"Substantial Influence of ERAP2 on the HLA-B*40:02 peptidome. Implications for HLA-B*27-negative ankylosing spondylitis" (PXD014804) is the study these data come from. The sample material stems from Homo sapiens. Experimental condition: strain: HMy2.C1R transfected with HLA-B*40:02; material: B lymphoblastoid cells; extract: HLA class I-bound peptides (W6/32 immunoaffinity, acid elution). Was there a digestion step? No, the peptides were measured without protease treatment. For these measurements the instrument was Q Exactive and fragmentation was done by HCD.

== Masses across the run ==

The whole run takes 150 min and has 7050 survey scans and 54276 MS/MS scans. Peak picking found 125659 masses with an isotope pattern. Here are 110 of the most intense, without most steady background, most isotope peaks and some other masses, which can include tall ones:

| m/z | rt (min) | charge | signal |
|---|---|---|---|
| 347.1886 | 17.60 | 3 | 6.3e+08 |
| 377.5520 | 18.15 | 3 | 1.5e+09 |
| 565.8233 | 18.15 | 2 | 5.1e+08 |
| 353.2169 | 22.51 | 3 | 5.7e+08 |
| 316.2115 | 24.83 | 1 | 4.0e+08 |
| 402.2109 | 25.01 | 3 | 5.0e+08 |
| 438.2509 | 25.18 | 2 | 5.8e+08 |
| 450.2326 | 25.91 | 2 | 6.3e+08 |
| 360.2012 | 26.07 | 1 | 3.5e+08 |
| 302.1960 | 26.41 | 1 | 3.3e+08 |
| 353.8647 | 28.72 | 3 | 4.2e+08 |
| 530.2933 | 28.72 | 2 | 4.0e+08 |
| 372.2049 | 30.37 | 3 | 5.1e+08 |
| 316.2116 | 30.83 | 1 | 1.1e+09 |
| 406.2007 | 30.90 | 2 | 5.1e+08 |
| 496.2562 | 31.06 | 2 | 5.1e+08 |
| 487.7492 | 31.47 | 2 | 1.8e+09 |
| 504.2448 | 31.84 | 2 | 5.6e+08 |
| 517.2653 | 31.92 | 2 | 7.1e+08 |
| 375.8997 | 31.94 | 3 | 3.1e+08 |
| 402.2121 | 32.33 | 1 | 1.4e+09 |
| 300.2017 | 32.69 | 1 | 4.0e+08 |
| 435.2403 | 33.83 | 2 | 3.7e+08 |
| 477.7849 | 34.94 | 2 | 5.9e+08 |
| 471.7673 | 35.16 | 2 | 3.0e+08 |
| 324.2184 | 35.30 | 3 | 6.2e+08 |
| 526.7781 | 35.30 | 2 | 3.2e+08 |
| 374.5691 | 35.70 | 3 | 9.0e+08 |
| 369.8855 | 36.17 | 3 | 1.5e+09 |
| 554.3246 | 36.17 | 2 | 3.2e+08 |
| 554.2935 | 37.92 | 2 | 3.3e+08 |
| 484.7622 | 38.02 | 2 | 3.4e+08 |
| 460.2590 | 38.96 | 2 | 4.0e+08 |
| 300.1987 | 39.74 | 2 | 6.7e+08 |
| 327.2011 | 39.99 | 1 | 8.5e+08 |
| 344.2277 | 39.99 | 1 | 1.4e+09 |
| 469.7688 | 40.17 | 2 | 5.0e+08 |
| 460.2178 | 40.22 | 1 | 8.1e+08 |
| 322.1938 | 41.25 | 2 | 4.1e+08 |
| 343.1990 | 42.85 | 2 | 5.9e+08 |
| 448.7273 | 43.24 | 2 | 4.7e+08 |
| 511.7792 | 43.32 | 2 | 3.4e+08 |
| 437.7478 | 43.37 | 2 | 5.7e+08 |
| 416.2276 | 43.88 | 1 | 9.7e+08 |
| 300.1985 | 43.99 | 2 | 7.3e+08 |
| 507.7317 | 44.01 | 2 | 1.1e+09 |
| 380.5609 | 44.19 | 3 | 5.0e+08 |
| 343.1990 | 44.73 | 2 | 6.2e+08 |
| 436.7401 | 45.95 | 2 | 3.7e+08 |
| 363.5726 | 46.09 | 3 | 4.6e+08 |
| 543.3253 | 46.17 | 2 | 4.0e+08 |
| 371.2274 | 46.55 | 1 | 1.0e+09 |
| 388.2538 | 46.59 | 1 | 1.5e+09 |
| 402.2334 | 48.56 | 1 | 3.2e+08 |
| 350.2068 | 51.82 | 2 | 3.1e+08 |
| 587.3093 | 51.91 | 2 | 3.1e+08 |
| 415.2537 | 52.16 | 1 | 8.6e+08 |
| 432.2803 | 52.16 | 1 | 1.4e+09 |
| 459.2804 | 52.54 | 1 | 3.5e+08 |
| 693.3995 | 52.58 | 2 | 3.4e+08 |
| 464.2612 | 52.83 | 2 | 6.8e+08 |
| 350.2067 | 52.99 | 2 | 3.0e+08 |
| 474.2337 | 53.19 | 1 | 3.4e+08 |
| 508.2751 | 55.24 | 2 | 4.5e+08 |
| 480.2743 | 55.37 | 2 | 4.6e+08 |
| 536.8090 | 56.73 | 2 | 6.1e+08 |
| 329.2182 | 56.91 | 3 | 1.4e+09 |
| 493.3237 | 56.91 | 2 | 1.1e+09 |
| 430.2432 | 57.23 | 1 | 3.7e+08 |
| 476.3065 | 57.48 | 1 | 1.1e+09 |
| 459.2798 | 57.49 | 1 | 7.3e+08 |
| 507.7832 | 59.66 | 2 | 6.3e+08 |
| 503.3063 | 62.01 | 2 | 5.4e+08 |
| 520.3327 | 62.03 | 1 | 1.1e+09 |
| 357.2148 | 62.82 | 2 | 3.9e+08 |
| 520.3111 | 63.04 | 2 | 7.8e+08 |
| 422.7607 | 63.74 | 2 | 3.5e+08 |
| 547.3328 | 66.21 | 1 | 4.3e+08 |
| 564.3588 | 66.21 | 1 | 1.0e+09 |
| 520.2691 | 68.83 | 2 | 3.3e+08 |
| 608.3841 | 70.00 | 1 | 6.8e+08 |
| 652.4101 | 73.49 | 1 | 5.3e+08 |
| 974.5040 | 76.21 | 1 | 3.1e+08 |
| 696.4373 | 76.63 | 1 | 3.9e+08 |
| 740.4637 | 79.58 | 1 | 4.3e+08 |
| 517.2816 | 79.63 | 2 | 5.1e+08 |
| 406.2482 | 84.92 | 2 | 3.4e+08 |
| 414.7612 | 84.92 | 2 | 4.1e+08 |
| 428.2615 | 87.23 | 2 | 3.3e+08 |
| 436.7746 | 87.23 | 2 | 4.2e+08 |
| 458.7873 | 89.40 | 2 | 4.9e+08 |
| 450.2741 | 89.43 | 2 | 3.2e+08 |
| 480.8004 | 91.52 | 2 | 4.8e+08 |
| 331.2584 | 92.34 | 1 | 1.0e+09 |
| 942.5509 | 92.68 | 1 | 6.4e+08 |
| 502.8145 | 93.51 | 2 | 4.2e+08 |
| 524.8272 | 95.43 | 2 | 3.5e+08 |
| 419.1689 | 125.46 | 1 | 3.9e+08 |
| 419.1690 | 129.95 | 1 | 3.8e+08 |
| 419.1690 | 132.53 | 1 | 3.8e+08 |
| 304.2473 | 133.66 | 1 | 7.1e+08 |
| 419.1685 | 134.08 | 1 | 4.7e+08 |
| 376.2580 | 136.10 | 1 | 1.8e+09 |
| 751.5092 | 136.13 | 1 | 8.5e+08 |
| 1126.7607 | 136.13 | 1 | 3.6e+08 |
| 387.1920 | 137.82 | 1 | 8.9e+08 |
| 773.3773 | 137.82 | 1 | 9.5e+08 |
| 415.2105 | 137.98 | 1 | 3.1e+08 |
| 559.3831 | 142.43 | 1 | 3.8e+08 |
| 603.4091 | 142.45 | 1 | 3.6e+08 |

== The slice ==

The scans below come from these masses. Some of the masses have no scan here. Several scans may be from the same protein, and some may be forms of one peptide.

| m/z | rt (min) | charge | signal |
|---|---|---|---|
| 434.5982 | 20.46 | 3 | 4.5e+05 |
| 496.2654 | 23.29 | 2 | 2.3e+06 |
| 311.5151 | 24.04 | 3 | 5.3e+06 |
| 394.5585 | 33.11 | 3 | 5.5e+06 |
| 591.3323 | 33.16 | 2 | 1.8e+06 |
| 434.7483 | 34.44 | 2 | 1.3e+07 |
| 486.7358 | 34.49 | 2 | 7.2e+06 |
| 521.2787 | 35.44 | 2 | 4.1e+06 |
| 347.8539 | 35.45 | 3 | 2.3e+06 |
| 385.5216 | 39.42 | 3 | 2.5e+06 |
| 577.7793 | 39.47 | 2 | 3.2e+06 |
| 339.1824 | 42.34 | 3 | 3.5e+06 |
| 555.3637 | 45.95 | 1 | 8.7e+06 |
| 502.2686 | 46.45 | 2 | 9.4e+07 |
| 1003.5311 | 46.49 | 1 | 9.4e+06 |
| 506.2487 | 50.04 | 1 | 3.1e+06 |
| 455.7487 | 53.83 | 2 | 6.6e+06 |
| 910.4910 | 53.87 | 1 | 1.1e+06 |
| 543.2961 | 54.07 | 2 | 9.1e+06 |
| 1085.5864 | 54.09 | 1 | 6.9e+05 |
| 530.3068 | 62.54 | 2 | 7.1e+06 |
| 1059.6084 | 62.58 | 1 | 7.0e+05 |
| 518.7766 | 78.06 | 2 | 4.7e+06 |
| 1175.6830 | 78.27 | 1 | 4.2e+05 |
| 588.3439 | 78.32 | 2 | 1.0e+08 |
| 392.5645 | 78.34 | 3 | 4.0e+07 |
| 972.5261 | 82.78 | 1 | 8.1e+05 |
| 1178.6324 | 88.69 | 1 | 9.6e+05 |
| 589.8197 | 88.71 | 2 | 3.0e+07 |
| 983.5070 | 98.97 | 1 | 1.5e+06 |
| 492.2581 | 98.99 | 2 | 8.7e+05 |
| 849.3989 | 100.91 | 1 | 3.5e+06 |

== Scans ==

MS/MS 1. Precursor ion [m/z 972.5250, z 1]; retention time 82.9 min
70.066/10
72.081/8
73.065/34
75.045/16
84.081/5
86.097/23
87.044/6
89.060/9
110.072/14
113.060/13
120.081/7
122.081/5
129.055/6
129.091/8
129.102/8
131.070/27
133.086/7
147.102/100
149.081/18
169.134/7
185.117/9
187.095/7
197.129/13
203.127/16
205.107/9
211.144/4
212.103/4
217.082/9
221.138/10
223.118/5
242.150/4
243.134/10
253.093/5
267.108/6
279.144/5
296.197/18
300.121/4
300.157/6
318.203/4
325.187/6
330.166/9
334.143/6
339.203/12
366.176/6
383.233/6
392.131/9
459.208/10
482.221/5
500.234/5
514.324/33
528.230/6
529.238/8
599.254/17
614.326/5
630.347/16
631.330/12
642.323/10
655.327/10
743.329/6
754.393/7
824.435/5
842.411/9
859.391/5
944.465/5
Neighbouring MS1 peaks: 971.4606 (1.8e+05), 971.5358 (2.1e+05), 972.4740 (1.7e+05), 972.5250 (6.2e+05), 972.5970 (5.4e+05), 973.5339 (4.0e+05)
Proposed peptide: SELEPVVSL (firm, 99%)
Source protein: Putative E3 ubiquitin-protein ligase UBR7 (UBR7, Q8N806)
Peak assignments: 70.066 -> imm. P, 72.081 -> imm. V, 86.097 -> imm. L/I, 217.082 -> b2, 318.203 -> y3, 330.166 -> b3, 459.208 -> b4, 514.324 -> y5, 655.327 -> b6, 754.393 -> b7

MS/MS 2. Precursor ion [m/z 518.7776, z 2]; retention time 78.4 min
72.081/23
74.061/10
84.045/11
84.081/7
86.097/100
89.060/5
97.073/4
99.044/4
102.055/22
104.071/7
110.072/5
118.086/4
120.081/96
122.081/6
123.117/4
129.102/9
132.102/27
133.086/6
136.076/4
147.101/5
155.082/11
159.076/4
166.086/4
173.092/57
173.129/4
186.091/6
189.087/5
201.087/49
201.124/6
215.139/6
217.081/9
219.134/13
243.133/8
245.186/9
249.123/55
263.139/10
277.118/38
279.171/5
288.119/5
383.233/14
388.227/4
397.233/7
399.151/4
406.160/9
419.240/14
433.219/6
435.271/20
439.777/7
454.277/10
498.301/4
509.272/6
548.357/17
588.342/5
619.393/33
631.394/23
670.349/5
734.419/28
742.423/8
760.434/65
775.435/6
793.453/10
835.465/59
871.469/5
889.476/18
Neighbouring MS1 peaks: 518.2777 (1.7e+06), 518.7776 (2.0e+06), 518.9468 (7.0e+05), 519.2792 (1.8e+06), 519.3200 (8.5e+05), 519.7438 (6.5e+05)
Proposed peptide: FEELVRPF (firm, 99%)
Source protein: Ribonucleoprotein PTB-binding 1 (RAVER1, Q8IY67)
Peak assignments: 72.081 -> imm. V, 84.045 -> imm. E-H2O, 86.097 -> imm. L/I, 102.055 -> imm. E, 120.081 -> imm. F, 166.086 -> y1, 215.139 -> int EL-CO, 243.133 -> int EL, 249.123 -> a2, 263.139 -> y2, 277.118 -> b2, 406.160 -> b3, 419.240 -> y3, 498.301 -> int ELVR, 631.394 -> y5, 742.423 -> y6-H2O, 760.434 -> y6, 871.469 -> b7, 889.476 -> y7

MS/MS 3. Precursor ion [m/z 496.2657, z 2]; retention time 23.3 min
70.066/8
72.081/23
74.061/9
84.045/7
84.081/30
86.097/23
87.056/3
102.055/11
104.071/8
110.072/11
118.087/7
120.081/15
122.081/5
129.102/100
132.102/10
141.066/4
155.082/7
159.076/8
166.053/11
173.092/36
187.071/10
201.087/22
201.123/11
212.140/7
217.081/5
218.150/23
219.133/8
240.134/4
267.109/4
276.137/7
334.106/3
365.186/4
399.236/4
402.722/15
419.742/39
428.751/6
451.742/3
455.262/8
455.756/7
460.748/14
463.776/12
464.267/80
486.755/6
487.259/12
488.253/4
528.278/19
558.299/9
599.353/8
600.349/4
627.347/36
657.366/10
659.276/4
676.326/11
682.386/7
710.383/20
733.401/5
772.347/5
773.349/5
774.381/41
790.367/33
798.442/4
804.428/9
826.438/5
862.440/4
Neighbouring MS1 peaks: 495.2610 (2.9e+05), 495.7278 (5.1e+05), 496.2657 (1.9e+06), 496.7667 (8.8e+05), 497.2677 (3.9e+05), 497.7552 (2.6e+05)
Proposed peptide: REIEVM(+15.99)KA (firm, 99%)
Source protein: Copper homeostasis protein cutC homolog (CUTC, Q9NTM9)
Peak assignments: 72.081 -> imm. V, 84.045 -> imm. E-H2O, 84.081 -> imm. K-NH3, 86.097 -> imm. L/I, 102.055 -> imm. E, 201.123 -> y2-NH3, 218.150 -> y2, 365.186 -> y3, 399.236 -> b3, 451.742 -> b7^2, 464.267 -> prec-CH4SO^2, 487.259 -> prec-H2O^2, 528.278 -> b4, 599.353 -> a5, 627.347 -> b5, 710.383 -> b6-CH4SO, 774.381 -> b6

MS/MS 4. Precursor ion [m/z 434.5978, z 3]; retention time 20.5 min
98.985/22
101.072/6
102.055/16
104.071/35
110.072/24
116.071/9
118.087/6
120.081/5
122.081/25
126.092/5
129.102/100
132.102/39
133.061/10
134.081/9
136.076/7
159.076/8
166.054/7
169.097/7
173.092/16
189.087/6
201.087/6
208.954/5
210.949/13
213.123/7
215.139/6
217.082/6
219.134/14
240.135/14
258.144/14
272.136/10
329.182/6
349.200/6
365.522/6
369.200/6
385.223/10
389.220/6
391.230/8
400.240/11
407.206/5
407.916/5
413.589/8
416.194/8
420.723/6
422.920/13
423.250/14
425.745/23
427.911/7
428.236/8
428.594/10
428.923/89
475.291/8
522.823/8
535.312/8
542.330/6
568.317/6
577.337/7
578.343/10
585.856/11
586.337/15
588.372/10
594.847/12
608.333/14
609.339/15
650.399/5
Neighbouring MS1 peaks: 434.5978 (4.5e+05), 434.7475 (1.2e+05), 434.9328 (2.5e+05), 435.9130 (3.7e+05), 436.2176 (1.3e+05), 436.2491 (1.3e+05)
Proposed peptide: KEKAEKLKQSL (firm, 99%)
Source protein: Large ribosomal subunit protein eL38 (RPL38, P63173)
Peak assignments: 101.072 -> imm. Q, 102.055 -> imm. E, 132.102 -> y1, 219.134 -> y2, 240.135 -> b2-H2O, 258.144 -> b2, 329.182 -> y3-H2O, 349.200 -> b6-NH3^2, 428.594 -> prec-H2O^3, 428.923 -> prec-NH3^3, 475.291 -> y4, 522.823 -> y9^2, 542.330 -> b9^2, 568.317 -> b5-H2O, 577.337 -> b10-NH3^2, 578.343 -> y10-H2O^2, 588.372 -> y5

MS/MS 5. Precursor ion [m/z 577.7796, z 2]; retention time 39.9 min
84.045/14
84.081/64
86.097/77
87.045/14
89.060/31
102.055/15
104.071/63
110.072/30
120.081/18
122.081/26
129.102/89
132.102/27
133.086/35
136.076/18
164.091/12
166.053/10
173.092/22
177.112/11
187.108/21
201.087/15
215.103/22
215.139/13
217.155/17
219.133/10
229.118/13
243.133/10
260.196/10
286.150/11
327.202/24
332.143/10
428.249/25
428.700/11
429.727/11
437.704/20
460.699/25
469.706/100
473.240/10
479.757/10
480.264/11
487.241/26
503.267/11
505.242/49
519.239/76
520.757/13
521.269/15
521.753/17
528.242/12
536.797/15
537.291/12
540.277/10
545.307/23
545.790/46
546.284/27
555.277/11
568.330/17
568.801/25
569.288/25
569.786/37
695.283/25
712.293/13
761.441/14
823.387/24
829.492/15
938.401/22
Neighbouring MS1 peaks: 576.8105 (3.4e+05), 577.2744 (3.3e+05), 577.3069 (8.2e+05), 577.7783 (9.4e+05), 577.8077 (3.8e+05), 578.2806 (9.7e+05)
Proposed peptide: REM(+15.99)FDKDVV (firm, 99%)
Source protein: E3 ubiquitin-protein ligase UBR2 (UBR2, Q8IWV8)
Peak assignments: 84.045 -> imm. E-H2O, 84.081 -> imm. K-NH3, 102.055 -> imm. E, 120.081 -> imm. F, 217.155 -> y2, 286.150 -> b2, 460.699 -> b7-H2O^2, 469.706 -> b7^2, 519.239 -> b8^2, 695.283 -> b5, 823.387 -> b6, 938.401 -> b7

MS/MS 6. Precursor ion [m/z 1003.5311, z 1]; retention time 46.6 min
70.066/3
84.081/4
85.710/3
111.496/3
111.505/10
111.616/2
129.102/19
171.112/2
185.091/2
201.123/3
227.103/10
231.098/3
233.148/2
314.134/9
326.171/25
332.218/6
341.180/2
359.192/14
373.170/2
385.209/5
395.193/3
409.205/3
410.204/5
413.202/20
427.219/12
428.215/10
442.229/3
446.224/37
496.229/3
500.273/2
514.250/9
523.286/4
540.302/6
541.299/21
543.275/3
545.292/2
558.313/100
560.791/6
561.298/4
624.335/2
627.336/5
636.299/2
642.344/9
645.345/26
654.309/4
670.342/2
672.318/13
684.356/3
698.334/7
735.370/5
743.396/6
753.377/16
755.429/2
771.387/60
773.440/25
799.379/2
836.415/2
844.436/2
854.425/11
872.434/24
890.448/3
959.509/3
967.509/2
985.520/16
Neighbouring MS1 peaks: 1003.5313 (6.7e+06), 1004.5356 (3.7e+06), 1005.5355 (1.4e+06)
Proposed peptide: TEKSPEVTL (firm, 99%)
Source protein: Interleukin-12 receptor subunit beta-1 (IL12RB1, P42701)
Peak assignments: 70.066 -> imm. P, 84.081 -> imm. K-NH3, 185.091 -> int SP, 201.123 -> int VT, 227.103 -> int PE, 231.098 -> b2, 233.148 -> y2, 314.134 -> int SPE, 326.171 -> int PEV, 332.218 -> y3, 359.192 -> b3, 413.202 -> int SPEV, 427.219 -> int PEVT, 428.215 -> b4-H2O, 442.229 -> int EKSP, 446.224 -> b4, 540.302 -> y5-H2O, 543.275 -> b5, 558.313 -> y5, 627.336 -> y6-H2O, 645.345 -> y6, 654.309 -> b6-H2O, 672.318 -> b6, 743.396 -> a7, 753.377 -> b7-H2O, 755.429 -> y7-H2O, 771.387 -> b7, 773.440 -> y7, 844.436 -> a8, 854.425 -> b8-H2O, 872.434 -> b8, 985.520 -> prec-H2O

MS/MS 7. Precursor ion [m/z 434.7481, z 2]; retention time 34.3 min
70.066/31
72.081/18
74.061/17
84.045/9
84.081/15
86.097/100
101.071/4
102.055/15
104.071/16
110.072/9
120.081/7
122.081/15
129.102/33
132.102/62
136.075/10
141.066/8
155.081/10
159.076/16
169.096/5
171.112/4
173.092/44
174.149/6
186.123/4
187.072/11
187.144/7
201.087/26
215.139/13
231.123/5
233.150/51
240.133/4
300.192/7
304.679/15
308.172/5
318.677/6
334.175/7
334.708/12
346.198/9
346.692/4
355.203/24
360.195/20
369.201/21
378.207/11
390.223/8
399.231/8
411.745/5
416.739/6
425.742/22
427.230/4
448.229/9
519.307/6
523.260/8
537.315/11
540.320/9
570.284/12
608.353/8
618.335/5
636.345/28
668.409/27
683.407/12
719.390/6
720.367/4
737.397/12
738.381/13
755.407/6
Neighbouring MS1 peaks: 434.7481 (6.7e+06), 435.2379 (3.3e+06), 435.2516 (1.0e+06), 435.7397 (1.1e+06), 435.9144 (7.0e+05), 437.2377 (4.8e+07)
Proposed peptide: AEKHGLTL (firm, 99%)
Source protein: Enhancer of mRNA-decapping protein 3 (EDC3, Q96F86)
Peak assignments: 74.061 -> imm. T, 84.045 -> imm. E-H2O, 84.081 -> imm. K-NH3, 86.097 -> imm. L/I, 102.055 -> imm. E, 110.072 -> imm. H, 132.102 -> y1, 171.112 -> int GL, 173.092 -> a2, 201.087 -> b2, 215.139 -> y2-H2O, 233.150 -> y2, 308.172 -> int HGL, 318.677 -> b6^2, 334.708 -> y6^2, 360.195 -> b7-H2O^2, 369.201 -> b7^2, 390.223 -> y7-H2O^2, 399.231 -> y7^2, 425.742 -> prec-H2O^2, 448.229 -> b4-H2O, 523.260 -> b5, 608.353 -> a6, 618.335 -> b6-H2O, 636.345 -> b6, 668.409 -> y6, 719.390 -> b7-H2O, 720.367 -> b7-NH3, 737.397 -> b7
Probable co-eluting peptide: GEGKPTPAL, charge 2, m/z 435.24; its peaks: 187.072 -> b2, 300.192 -> y3, 570.284 -> b6, 683.407 -> y7, 738.381 -> b8

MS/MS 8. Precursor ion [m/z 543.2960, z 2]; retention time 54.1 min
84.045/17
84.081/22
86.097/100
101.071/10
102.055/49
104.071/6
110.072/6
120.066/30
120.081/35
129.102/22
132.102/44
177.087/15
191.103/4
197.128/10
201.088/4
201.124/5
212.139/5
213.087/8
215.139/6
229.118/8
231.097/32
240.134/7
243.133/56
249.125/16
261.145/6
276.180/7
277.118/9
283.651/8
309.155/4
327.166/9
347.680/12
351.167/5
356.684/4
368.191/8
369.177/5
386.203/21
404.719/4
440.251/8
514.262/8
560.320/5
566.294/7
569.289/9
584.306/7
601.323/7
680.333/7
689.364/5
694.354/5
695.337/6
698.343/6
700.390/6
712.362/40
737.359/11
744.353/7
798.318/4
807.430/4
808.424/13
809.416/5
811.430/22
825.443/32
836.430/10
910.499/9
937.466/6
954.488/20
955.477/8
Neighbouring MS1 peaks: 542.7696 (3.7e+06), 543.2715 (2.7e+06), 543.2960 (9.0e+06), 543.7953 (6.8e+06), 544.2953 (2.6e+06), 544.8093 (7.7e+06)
Proposed peptide: KEQPTQLEL (firm, 99%)
Source protein: Interleukin-12 receptor subunit beta-1 (IL12RB1, P42701)
Peak assignments: 84.045 -> imm. E-H2O, 84.081 -> imm. K-NH3, 86.097 -> imm. L/I, 101.071 -> imm. Q, 102.055 -> imm. E, 132.102 -> y1, 240.134 -> b2-H2O, 243.133 -> y2-H2O, 261.145 -> y2, 283.651 -> b5-H2O^2, 309.155 -> int QPT-H2O, 327.166 -> int QPT, 347.680 -> b6-H2O^2, 356.684 -> b6^2, 368.191 -> b3-H2O, 369.177 -> b3-NH3, 386.203 -> b3, 440.251 -> int PTQL, 566.294 -> b5-H2O, 569.289 -> int PTQLE, 584.306 -> b5, 694.354 -> b6-H2O, 695.337 -> b6-NH3, 700.390 -> y6, 712.362 -> b6, 807.430 -> b7-H2O, 808.424 -> b7-NH3, 825.443 -> b7, 937.466 -> b8-NH3, 954.488 -> b8

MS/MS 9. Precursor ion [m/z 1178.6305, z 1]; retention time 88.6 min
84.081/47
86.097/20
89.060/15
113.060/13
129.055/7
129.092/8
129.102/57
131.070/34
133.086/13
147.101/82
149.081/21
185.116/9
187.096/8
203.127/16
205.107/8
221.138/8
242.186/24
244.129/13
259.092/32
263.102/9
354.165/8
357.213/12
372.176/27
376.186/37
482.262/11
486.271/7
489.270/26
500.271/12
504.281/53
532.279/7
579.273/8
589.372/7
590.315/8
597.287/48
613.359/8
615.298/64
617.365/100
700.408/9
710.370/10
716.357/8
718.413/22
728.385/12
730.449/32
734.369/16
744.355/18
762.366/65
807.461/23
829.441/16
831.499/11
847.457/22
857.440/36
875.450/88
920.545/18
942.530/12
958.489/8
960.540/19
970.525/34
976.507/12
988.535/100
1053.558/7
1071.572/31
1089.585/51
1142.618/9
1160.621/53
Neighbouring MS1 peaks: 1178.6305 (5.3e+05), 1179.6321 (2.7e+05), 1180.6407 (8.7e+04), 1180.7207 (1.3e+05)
Proposed peptide: EEIKDFLLTA (firm, 99%)
Source protein: Large ribosomal subunit protein eL38 (RPL38, P63173)
Peak assignments: 84.081 -> imm. K-NH3, 86.097 -> imm. L/I, 242.186 -> int IK, 244.129 -> int KD, 259.092 -> b2, 263.102 -> int DF, 357.213 -> int IKD, 372.176 -> b3, 376.186 -> int DFL, 489.270 -> int DFLL, 500.271 -> b4, 504.281 -> int IKDF, 597.287 -> b5-H2O, 615.298 -> b5, 734.369 -> a6, 744.355 -> b6-H2O, 762.366 -> b6, 807.461 -> y7, 847.457 -> a7, 857.440 -> b7-H2O, 875.450 -> b7, 920.545 -> y8, 960.540 -> a8, 970.525 -> b8-H2O, 988.535 -> b8, 1071.572 -> b9-H2O, 1089.585 -> b9, 1160.621 -> prec-H2O

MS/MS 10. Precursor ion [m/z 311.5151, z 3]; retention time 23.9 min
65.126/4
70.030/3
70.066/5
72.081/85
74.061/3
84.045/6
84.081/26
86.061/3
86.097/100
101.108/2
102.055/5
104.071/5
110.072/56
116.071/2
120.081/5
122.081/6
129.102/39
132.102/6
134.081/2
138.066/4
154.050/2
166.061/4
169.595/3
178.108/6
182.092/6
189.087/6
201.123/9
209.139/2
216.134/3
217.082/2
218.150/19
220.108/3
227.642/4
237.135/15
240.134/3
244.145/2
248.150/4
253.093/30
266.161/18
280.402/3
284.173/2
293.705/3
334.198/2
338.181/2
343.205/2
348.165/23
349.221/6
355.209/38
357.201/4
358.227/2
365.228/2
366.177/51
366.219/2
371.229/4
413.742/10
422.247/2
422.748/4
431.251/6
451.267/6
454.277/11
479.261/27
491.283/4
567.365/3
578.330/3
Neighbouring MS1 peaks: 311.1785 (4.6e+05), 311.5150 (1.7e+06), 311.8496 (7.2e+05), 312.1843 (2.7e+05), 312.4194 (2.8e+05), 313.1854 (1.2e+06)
Proposed peptide: HDLLVHKA (firm, 99%)
Source protein: Bifunctional apoptosis regulator (BFAR, Q9NZS9)
Peak assignments: 72.081 -> imm. V, 84.081 -> imm. K-NH3, 86.097 -> imm. L/I, 101.108 -> imm. K, 110.072 -> imm. H, 169.595 -> y3-NH3^2, 178.108 -> y3^2, 201.123 -> y2-NH3, 209.139 -> int VH-CO, 218.150 -> y2, 227.642 -> y4^2, 237.135 -> int VH, 240.134 -> b4^2, 253.093 -> b2, 266.161 -> int HK, 338.181 -> a3, 348.165 -> b3-H2O, 355.209 -> y3, 365.228 -> int VHK, 366.177 -> b3, 422.247 -> b7^2, 451.267 -> a4, 454.277 -> y4, 479.261 -> b4, 567.365 -> y5, 578.330 -> b5

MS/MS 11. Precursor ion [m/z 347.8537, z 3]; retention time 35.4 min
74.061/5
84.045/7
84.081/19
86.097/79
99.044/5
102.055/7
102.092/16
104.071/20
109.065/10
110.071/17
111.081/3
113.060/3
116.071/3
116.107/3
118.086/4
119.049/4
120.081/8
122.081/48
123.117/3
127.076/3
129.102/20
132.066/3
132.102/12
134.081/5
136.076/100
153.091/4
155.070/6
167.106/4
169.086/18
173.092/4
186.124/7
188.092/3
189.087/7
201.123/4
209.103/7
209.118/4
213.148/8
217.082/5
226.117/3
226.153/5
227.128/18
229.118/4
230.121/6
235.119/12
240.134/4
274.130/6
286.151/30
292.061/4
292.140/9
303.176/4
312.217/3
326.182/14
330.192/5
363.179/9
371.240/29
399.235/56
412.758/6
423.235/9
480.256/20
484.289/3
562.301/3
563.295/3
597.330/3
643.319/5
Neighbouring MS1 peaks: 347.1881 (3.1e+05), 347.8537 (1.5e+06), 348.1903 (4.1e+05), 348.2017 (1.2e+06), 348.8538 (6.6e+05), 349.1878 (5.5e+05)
Proposed peptide: REIYGPHAV (firm, 99%)
Source protein: Protein mono-ADP-ribosyltransferase PARP8 (PARP8, Q8N3A8)
Peak assignments: 84.045 -> imm. E-H2O, 86.097 -> imm. L/I, 102.055 -> imm. E, 110.071 -> imm. H, 118.086 -> y1, 136.076 -> imm. Y, 209.103 -> int HA, 235.119 -> int PH, 286.151 -> b2, 292.140 -> int GPH, 326.182 -> y3, 363.179 -> int GPHA, 371.240 -> a3, 399.235 -> b3, 423.235 -> y4, 480.256 -> y5, 562.301 -> b4, 643.319 -> y6

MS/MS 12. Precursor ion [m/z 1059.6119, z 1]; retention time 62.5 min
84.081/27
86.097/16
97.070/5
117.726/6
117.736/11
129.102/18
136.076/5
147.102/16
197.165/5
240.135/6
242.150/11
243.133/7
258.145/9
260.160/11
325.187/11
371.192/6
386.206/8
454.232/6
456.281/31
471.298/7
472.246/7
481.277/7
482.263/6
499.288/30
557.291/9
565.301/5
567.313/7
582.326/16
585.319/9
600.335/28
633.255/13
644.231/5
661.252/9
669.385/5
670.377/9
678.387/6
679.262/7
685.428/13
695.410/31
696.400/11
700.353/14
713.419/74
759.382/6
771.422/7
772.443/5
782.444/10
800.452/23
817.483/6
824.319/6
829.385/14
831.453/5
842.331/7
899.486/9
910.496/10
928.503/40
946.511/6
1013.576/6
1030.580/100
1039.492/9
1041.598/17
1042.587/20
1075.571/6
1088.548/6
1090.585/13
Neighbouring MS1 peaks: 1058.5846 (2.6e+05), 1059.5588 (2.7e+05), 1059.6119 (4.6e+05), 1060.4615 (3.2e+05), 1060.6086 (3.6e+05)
Proposed peptide: KEQITISQL (good, 90%)
Source protein: Kinesin-like protein KIF23 (KIF23, Q02241)
Peak assignments: 84.081 -> imm. K-NH3, 86.097 -> imm. L/I, 242.150 -> y2-H2O, 258.145 -> b2, 260.160 -> y2, 371.192 -> int EQI, 386.206 -> b3, 456.281 -> int QITI, 481.277 -> b4-H2O, 482.263 -> b4-NH3, 499.288 -> b4, 582.326 -> b5-H2O, 600.335 -> b5, 685.428 -> a6, 695.410 -> b6-H2O, 696.400 -> b6-NH3, 713.419 -> b6, 782.444 -> b7-H2O, 800.452 -> b7, 910.496 -> b8-H2O, 928.503 -> b8, 1041.598 -> prec-H2O, 1042.587 -> prec-NH3

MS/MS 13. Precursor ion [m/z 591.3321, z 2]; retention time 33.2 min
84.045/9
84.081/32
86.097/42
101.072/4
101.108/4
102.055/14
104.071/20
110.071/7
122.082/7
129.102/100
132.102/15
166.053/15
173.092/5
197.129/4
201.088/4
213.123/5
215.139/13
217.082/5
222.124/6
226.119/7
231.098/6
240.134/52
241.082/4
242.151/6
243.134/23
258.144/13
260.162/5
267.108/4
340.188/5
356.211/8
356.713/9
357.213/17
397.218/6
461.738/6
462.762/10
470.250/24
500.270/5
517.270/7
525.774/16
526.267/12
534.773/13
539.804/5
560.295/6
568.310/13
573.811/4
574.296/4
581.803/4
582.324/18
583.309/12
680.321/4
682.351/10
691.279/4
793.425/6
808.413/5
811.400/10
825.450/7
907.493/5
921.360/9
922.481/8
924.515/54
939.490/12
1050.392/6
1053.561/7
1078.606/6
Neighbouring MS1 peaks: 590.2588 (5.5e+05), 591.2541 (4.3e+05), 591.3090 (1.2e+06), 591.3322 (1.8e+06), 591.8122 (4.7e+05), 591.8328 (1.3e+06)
Proposed peptide: KEPEKVNPQI (good, 95%)
Source protein: DNA (cytosine-5)-methyltransferase 1 (DNMT1, P26358)
Peak assignments: 84.045 -> imm. E-H2O, 84.081 -> imm. K-NH3, 86.097 -> imm. L/I, 101.072 -> imm. Q, 101.108 -> a1, 102.055 -> imm. E, 132.102 -> y1, 226.119 -> int PQ, 240.134 -> b2-H2O, 242.151 -> y2-H2O, 243.134 -> y2-NH3, 258.144 -> b2, 260.162 -> y2, 340.188 -> y3-NH3, 356.211 -> b6^2, 357.213 -> y3, 462.762 -> y8^2, 517.270 -> b9-NH3^2, 568.310 -> int PEKVN, 582.324 -> prec-H2O^2, 808.413 -> b7-NH3, 825.450 -> b7, 907.493 -> y8-NH3, 924.515 -> y8, 1053.561 -> y9
Probable co-eluting peptide: IEKEGVEHQL, charge 2, m/z 591.31; its peaks: 397.218 -> y3, 500.270 -> b4, 526.267 -> y4, 682.351 -> y6, 811.400 -> y7, 939.490 -> y8

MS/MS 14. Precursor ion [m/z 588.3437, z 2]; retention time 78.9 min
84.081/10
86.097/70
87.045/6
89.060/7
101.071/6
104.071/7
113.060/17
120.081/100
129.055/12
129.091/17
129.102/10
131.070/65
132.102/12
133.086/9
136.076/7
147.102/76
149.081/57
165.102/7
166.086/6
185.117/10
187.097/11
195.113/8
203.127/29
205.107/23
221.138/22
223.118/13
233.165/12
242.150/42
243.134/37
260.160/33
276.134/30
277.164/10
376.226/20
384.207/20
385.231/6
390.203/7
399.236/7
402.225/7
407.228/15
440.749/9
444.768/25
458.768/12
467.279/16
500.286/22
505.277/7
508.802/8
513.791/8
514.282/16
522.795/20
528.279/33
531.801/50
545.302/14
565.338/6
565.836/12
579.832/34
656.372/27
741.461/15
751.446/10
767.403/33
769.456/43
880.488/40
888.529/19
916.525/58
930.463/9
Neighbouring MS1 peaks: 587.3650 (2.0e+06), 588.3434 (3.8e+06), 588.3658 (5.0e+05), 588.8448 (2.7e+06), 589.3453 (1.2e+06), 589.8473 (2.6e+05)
Proposed peptide: RELEKLFQL (firm, 99%)
Source protein: Securin (PTTG1, O95997) (or a close relative)
Peak assignments: 84.081 -> imm. K-NH3, 86.097 -> imm. L/I, 101.071 -> imm. Q, 120.081 -> imm. F, 132.102 -> y1, 242.150 -> y2-H2O, 243.134 -> y2-NH3, 260.160 -> y2, 276.134 -> int FQ, 376.226 -> b6-H2O^2, 385.231 -> b6^2, 390.203 -> y3-NH3, 399.236 -> b3, 407.228 -> y3, 458.768 -> b7^2, 500.286 -> a4, 513.791 -> b8-H2O^2, 514.282 -> b8-NH3^2, 522.795 -> b8^2, 528.279 -> b4, 579.832 -> prec-NH3^2, 656.372 -> b5, 741.461 -> a6, 751.446 -> b6-H2O, 769.456 -> b6, 888.529 -> a7, 916.525 -> b7

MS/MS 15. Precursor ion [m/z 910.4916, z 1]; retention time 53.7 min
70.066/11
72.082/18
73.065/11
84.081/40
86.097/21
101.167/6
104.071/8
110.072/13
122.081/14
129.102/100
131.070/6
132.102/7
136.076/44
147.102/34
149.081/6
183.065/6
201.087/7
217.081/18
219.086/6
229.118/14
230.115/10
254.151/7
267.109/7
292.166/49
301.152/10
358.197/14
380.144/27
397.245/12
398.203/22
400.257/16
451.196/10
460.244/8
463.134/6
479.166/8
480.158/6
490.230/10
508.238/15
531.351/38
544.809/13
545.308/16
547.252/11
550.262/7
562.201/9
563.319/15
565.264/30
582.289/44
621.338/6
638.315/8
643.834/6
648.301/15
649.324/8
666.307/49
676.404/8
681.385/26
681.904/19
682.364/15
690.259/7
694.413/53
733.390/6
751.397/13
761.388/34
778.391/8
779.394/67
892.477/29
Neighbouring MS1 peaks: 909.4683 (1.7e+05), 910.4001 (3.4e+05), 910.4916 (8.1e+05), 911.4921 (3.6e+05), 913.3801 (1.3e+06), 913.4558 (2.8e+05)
Proposed peptide: TDYKGTLL (firm, 99%)
Source protein: TIP41-like protein (TIPRL, O75663)
Peak assignments: 84.081 -> imm. K-NH3, 86.097 -> imm. L/I, 132.102 -> y1, 136.076 -> imm. Y, 217.081 -> b2, 292.166 -> int YK, 380.144 -> b3, 400.257 -> int KGTL, 490.230 -> b4-H2O, 508.238 -> b4, 531.351 -> y5, 547.252 -> b5-H2O, 565.264 -> b5, 638.315 -> a6, 648.301 -> b6-H2O, 666.307 -> b6, 676.404 -> y6-H2O, 694.413 -> y6, 751.397 -> a7, 761.388 -> b7-H2O, 779.394 -> b7, 892.477 -> prec-H2O

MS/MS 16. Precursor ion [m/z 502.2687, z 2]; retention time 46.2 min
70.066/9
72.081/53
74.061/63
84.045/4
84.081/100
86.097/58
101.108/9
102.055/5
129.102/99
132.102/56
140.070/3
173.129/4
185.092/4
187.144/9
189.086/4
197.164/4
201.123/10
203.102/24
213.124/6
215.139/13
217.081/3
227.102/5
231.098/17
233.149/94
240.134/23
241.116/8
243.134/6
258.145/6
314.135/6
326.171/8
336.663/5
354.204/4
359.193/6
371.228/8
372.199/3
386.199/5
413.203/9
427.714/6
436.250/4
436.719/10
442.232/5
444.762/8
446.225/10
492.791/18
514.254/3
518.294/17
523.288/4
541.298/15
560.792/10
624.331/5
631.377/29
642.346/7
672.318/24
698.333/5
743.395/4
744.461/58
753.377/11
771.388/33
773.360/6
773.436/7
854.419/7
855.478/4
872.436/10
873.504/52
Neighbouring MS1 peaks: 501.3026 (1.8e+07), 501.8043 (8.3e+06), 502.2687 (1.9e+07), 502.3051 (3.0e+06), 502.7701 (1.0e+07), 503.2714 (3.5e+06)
The same neutral mass as scan 6, at another charge and at about the same time. Recurring here: that scan's b2, b3, b4, b6, b7, b8, y2 and y7.
Proposed peptide: TEKSPEVTL (firm, 99%)
Source protein: Interleukin-12 receptor subunit beta-1 (IL12RB1, P42701)
Peak assignments: 70.066 -> imm. P, 72.081 -> imm. V, 74.061 -> a1, 84.045 -> imm. E-H2O, 84.081 -> imm. K-NH3, 86.097 -> imm. L/I, 101.108 -> imm. K, 102.055 -> imm. E, 132.102 -> y1, 173.129 -> int VT-CO, 185.092 -> int SP, 201.123 -> int VT, 203.102 -> a2, 215.139 -> y2-H2O, 227.102 -> int PE, 231.098 -> b2, 233.149 -> y2, 240.134 -> int EK-H2O, 258.145 -> int EK, 314.135 -> int SPE, 326.171 -> int PEV, 336.663 -> b6^2, 359.193 -> b3, 386.199 -> b7^2, 413.203 -> int SPEV, 427.714 -> b8-H2O^2, 436.719 -> b8^2, 442.232 -> int EKSP, 446.225 -> b4, 672.318 -> b6, 743.395 -> a7, 753.377 -> b7-H2O, 771.388 -> b7, 773.436 -> y7, 854.419 -> b8-H2O, 872.436 -> b8

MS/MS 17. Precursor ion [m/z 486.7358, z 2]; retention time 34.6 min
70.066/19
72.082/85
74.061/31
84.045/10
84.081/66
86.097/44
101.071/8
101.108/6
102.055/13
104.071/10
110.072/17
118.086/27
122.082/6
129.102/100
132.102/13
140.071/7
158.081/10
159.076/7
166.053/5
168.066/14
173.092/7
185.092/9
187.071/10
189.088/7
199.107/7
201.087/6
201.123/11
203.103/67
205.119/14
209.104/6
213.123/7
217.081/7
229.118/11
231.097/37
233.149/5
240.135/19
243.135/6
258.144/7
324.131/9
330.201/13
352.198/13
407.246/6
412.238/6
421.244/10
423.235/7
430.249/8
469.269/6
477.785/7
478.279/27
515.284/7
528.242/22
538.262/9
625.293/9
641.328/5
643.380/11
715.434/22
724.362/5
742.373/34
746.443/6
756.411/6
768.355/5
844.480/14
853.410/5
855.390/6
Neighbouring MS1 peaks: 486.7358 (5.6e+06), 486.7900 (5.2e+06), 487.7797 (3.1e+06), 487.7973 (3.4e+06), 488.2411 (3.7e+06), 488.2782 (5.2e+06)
Proposed peptide: TETIHADSV (firm, 99%)
Source protein: Methionine-R-sulfoxide reductase B1 (MSRB1, Q9NZV6)
Peak assignments: 72.082 -> imm. V, 74.061 -> a1, 84.045 -> imm. E-H2O, 86.097 -> imm. L/I, 102.055 -> imm. E, 110.072 -> imm. H, 118.086 -> y1, 203.103 -> a2, 205.119 -> y2, 231.097 -> b2, 324.131 -> int HAD, 352.198 -> int TIH, 423.235 -> int TIHA, 528.242 -> y5, 641.328 -> y6, 724.362 -> y7-H2O, 742.373 -> y7, 768.355 -> b7, 853.410 -> y8-H2O, 855.390 -> b8
Probable co-eluting peptide: KESGLKPTL, charge 2, m/z 486.79; its peaks: 132.102 -> y1, 233.149 -> y2, 258.144 -> b2, 330.201 -> y3, 515.284 -> b5, 643.380 -> b6, 715.434 -> y7, 844.480 -> y8

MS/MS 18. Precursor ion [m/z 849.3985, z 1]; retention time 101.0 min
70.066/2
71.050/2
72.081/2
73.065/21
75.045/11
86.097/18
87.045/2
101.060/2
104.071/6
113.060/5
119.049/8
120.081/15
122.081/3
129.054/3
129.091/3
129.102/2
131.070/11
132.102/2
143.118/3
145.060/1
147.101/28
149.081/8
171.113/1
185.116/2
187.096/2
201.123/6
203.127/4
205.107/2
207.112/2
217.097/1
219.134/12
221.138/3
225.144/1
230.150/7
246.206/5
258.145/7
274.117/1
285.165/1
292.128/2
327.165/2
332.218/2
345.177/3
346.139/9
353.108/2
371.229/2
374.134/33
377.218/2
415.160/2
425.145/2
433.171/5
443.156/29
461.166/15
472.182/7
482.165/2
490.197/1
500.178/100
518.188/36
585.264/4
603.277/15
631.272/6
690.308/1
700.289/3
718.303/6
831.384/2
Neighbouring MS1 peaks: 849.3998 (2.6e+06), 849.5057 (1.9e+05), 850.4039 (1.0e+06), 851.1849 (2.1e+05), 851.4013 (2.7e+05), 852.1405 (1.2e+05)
Proposed peptide: (-17.03)-QDFSGISL (firm, 99%)
Source protein: E3 ubiquitin-protein ligase UBR2 (UBR2, Q8IWV8)
Peak assignments: 86.097 -> imm. L/I, 120.081 -> imm. F, 132.102 -> y1, 143.118 -> int GI-CO, 145.060 -> int SG, 171.113 -> int GI, 201.123 -> y2-H2O, 219.134 -> y2, 258.145 -> int SGI, 274.117 -> int FSG-H2O, 292.128 -> int FSG, 332.218 -> y3, 345.177 -> int SGIS, 346.139 -> a3, 371.229 -> y4-H2O, 374.134 -> b3, 433.171 -> a4, 443.156 -> b4-H2O, 461.166 -> b4, 500.178 -> b5-H2O, 518.188 -> b5, 603.277 -> a6, 631.272 -> b6, 690.308 -> a7, 700.289 -> b7-H2O, 718.303 -> b7, 831.384 -> prec-H2O

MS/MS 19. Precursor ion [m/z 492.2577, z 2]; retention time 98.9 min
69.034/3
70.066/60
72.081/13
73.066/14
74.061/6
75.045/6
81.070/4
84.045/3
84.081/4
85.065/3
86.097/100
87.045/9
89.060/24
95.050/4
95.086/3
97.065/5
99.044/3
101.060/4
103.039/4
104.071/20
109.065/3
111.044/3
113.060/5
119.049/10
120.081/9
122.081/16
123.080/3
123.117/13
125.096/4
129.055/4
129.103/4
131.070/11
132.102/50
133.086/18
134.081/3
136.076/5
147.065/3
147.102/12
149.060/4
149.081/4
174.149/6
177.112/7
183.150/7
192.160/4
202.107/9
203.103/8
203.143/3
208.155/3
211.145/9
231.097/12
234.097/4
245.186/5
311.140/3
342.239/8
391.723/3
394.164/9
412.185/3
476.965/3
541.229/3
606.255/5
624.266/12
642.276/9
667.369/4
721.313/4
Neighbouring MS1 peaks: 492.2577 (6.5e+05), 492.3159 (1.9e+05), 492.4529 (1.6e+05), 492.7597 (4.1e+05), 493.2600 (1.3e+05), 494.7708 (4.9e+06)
Proposed peptide: TEYFTPLL (firm, 99%)
Source protein: Kelch-like protein 11 (KLHL11, Q9NVR0)
Peak assignments: 70.066 -> imm. P, 74.061 -> a1, 84.045 -> imm. E-H2O, 86.097 -> imm. L/I, 120.081 -> imm. F, 132.102 -> y1, 136.076 -> imm. Y, 183.150 -> int PL-CO, 203.103 -> a2, 211.145 -> int PL, 231.097 -> b2, 245.186 -> y2, 311.140 -> int YF, 342.239 -> y3, 394.164 -> b3, 412.185 -> int YFT, 541.229 -> b4, 624.266 -> b5-H2O, 642.276 -> b5, 721.313 -> b6-H2O

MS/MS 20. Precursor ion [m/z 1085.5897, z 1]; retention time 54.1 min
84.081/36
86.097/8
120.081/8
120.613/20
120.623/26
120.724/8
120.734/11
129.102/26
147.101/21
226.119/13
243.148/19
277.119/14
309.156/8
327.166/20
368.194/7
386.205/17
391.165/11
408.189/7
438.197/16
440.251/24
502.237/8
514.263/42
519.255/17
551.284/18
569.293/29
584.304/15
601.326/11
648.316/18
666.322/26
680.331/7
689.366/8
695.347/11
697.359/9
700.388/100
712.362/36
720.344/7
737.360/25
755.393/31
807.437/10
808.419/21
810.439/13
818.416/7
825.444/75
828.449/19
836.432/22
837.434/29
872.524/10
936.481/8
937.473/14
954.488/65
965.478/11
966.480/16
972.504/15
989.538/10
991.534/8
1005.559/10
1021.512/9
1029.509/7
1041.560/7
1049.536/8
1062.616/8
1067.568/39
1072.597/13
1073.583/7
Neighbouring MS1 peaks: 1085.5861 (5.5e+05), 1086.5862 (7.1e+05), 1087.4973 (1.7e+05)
Same neutral mass as scan 8, in a different charge state and at about the same time. Recurring here: scan 8's b3, b5, b6, b7, b8 and y6.
Proposed peptide: KEQPTQLEL (good, 90%)
Source protein: Interleukin-12 receptor subunit beta-1 (IL12RB1, P42701)
Peak assignments: 84.081 -> imm. K-NH3, 86.097 -> imm. L/I, 309.156 -> int QPT-H2O, 327.166 -> int QPT, 386.205 -> b3, 440.251 -> int PTQL, 569.293 -> int PTQLE, 584.304 -> b5, 700.388 -> y6, 712.362 -> b6, 807.437 -> b7-H2O, 808.419 -> b7-NH3, 810.439 -> y7-H2O, 825.444 -> b7, 828.449 -> y7, 936.481 -> b8-H2O, 954.488 -> b8, 1067.568 -> prec-H2O

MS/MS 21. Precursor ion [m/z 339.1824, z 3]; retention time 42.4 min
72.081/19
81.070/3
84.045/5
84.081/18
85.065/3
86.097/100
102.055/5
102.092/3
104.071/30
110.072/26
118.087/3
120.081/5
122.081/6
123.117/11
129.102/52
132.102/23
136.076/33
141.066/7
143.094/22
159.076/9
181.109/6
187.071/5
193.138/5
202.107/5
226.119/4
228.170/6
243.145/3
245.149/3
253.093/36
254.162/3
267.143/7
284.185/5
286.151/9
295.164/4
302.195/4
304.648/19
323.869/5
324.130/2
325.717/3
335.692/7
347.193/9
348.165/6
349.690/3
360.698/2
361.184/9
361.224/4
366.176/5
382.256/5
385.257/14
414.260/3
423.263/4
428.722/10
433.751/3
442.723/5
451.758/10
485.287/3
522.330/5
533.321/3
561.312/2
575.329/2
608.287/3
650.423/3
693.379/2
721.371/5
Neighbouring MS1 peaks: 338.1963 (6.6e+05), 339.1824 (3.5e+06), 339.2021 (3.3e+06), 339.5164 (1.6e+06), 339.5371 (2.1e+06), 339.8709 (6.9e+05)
Proposed peptide: GEHAGRIYL (firm, 98%)
Source protein: Enhancer of mRNA-decapping protein 3 (EDC3, Q96F86)
Peak assignments: 84.045 -> imm. E-H2O, 86.097 -> imm. L/I, 102.055 -> imm. E, 110.072 -> imm. H, 132.102 -> y1, 136.076 -> imm. Y, 159.076 -> a2, 187.071 -> b2, 295.164 -> y2, 304.648 -> b6^2, 324.130 -> b3, 442.723 -> b8^2, 608.287 -> b6, 693.379 -> a7, 721.371 -> b7
Probable co-eluting peptide: HDLKVKYL, charge 3, m/z 339.20; its peaks: 253.093 -> b2, 366.176 -> b3, 423.263 -> y3, 522.330 -> y4, 650.423 -> y5

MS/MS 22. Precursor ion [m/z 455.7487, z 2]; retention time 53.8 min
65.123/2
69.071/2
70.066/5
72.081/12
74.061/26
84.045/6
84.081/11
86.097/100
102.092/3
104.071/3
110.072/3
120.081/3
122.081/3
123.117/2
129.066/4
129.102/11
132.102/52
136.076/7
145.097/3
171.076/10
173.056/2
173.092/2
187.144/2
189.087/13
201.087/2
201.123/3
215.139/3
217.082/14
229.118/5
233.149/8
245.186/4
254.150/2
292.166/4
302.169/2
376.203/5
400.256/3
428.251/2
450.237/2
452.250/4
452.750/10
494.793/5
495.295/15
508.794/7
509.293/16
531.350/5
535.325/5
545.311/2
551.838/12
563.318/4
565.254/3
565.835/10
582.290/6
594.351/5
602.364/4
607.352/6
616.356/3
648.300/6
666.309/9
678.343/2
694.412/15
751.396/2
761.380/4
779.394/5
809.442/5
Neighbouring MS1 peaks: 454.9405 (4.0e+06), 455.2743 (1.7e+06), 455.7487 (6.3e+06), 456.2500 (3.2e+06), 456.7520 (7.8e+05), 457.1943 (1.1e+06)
Same neutral mass as scan 15, in a different charge state and at about the same time. Recurring here: that scan's b2, b6, b7, y1, y5 and y6.
Proposed peptide: TDYKGTLL (firm, 99%)
Source protein: TIP41-like protein (TIPRL, O75663)
Peak assignments: 74.061 -> a1, 84.081 -> imm. K-NH3, 86.097 -> imm. L/I, 132.102 -> y1, 136.076 -> imm. Y, 187.144 -> int TL-CO, 189.087 -> a2, 215.139 -> int TL, 217.082 -> b2, 245.186 -> y2, 292.166 -> int YK, 400.256 -> int KGTL, 450.237 -> int YKGT, 531.350 -> y5, 648.300 -> b6-H2O, 666.309 -> b6, 694.412 -> y6, 751.396 -> a7, 761.380 -> b7-H2O, 779.394 -> b7, 809.442 -> y7

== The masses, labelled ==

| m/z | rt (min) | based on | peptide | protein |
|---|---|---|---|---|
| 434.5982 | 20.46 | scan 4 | KEKAEKLKQSL | RPL38 |
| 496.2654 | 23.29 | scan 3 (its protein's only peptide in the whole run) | REIEVM(+15.99)KA | CUTC (rests on one peptide) |
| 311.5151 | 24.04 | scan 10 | HDLLVHKA | BFAR |
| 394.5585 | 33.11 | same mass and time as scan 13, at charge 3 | KEPEKVNPQI | DNMT1 |
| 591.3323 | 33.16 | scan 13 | KEPEKVNPQI | DNMT1 |
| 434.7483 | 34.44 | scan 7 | AEKHGLTL | EDC3 |
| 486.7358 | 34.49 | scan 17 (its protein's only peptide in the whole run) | TETIHADSV | MSRB1 (rests on one peptide) |
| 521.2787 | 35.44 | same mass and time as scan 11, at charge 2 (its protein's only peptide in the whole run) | REIYGPHAV | PARP8 (rests on one peptide) |
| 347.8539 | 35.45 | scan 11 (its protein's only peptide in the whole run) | REIYGPHAV | PARP8 (rests on one peptide) |
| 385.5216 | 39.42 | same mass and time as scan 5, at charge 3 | REM(+15.99)FDKDVV | UBR2 |
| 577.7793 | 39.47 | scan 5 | REM(+15.99)FDKDVV | UBR2 |
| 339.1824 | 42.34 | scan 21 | GEHAGRIYL | EDC3 |
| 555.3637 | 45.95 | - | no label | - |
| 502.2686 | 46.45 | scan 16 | TEKSPEVTL | IL12RB1 |
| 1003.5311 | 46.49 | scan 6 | TEKSPEVTL | IL12RB1 |
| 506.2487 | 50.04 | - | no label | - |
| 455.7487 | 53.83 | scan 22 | TDYKGTLL | TIPRL |
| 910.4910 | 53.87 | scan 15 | TDYKGTLL | TIPRL |
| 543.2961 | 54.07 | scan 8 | KEQPTQLEL | IL12RB1 |
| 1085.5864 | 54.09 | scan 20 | KEQPTQLEL | IL12RB1 |
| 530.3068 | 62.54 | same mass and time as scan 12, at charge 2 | KEQITISQL | KIF23 |
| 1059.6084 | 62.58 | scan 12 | KEQITISQL | KIF23 |
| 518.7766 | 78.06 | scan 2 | FEELVRPF | RAVER1 |
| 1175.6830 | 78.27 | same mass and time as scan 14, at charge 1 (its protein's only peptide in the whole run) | RELEKLFQL | PTTG1 (or a close relative) (rests on one peptide) |
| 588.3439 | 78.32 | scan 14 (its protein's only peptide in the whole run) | RELEKLFQL | PTTG1 (or a close relative) (rests on one peptide) |
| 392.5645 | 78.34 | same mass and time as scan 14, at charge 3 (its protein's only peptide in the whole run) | RELEKLFQL | PTTG1 (or a close relative) (rests on one peptide) |
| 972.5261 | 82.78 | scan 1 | SELEPVVSL | UBR7 |
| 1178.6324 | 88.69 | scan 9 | EEIKDFLLTA | RPL38 |
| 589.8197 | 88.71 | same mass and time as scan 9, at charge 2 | EEIKDFLLTA | RPL38 |
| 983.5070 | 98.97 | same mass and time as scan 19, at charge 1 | TEYFTPLL | KLHL11 |
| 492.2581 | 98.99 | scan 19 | TEYFTPLL | KLHL11 |
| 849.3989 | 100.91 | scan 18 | (-17.03)-QDFSGISL | UBR2 |

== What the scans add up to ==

- Scans 4 and 9: 2 peptides of Large ribosomal subunit protein eL38 (RPL38, P63173). These scans cover residues 6-15 and 50-60 of its 70 residues.
- Scans 5 and 18: 2 peptides of E3 ubiquitin-protein ligase UBR2 (UBR2, Q8IWV8). These scans cover residues 688-696 and 1430-1437 of its 1755 residues.
- Scans 6, 8, 16 and 20: 2 peptides of Interleukin-12 receptor subunit beta-1 (IL12RB1, P42701). These scans cover residues 123-131 and 259-267 of its 662 residues.
- Scans 7 and 21: 2 peptides of Enhancer of mRNA-decapping protein 3 (EDC3, Q96F86). These scans cover residues 294-301 and 468-476 of its 508 residues.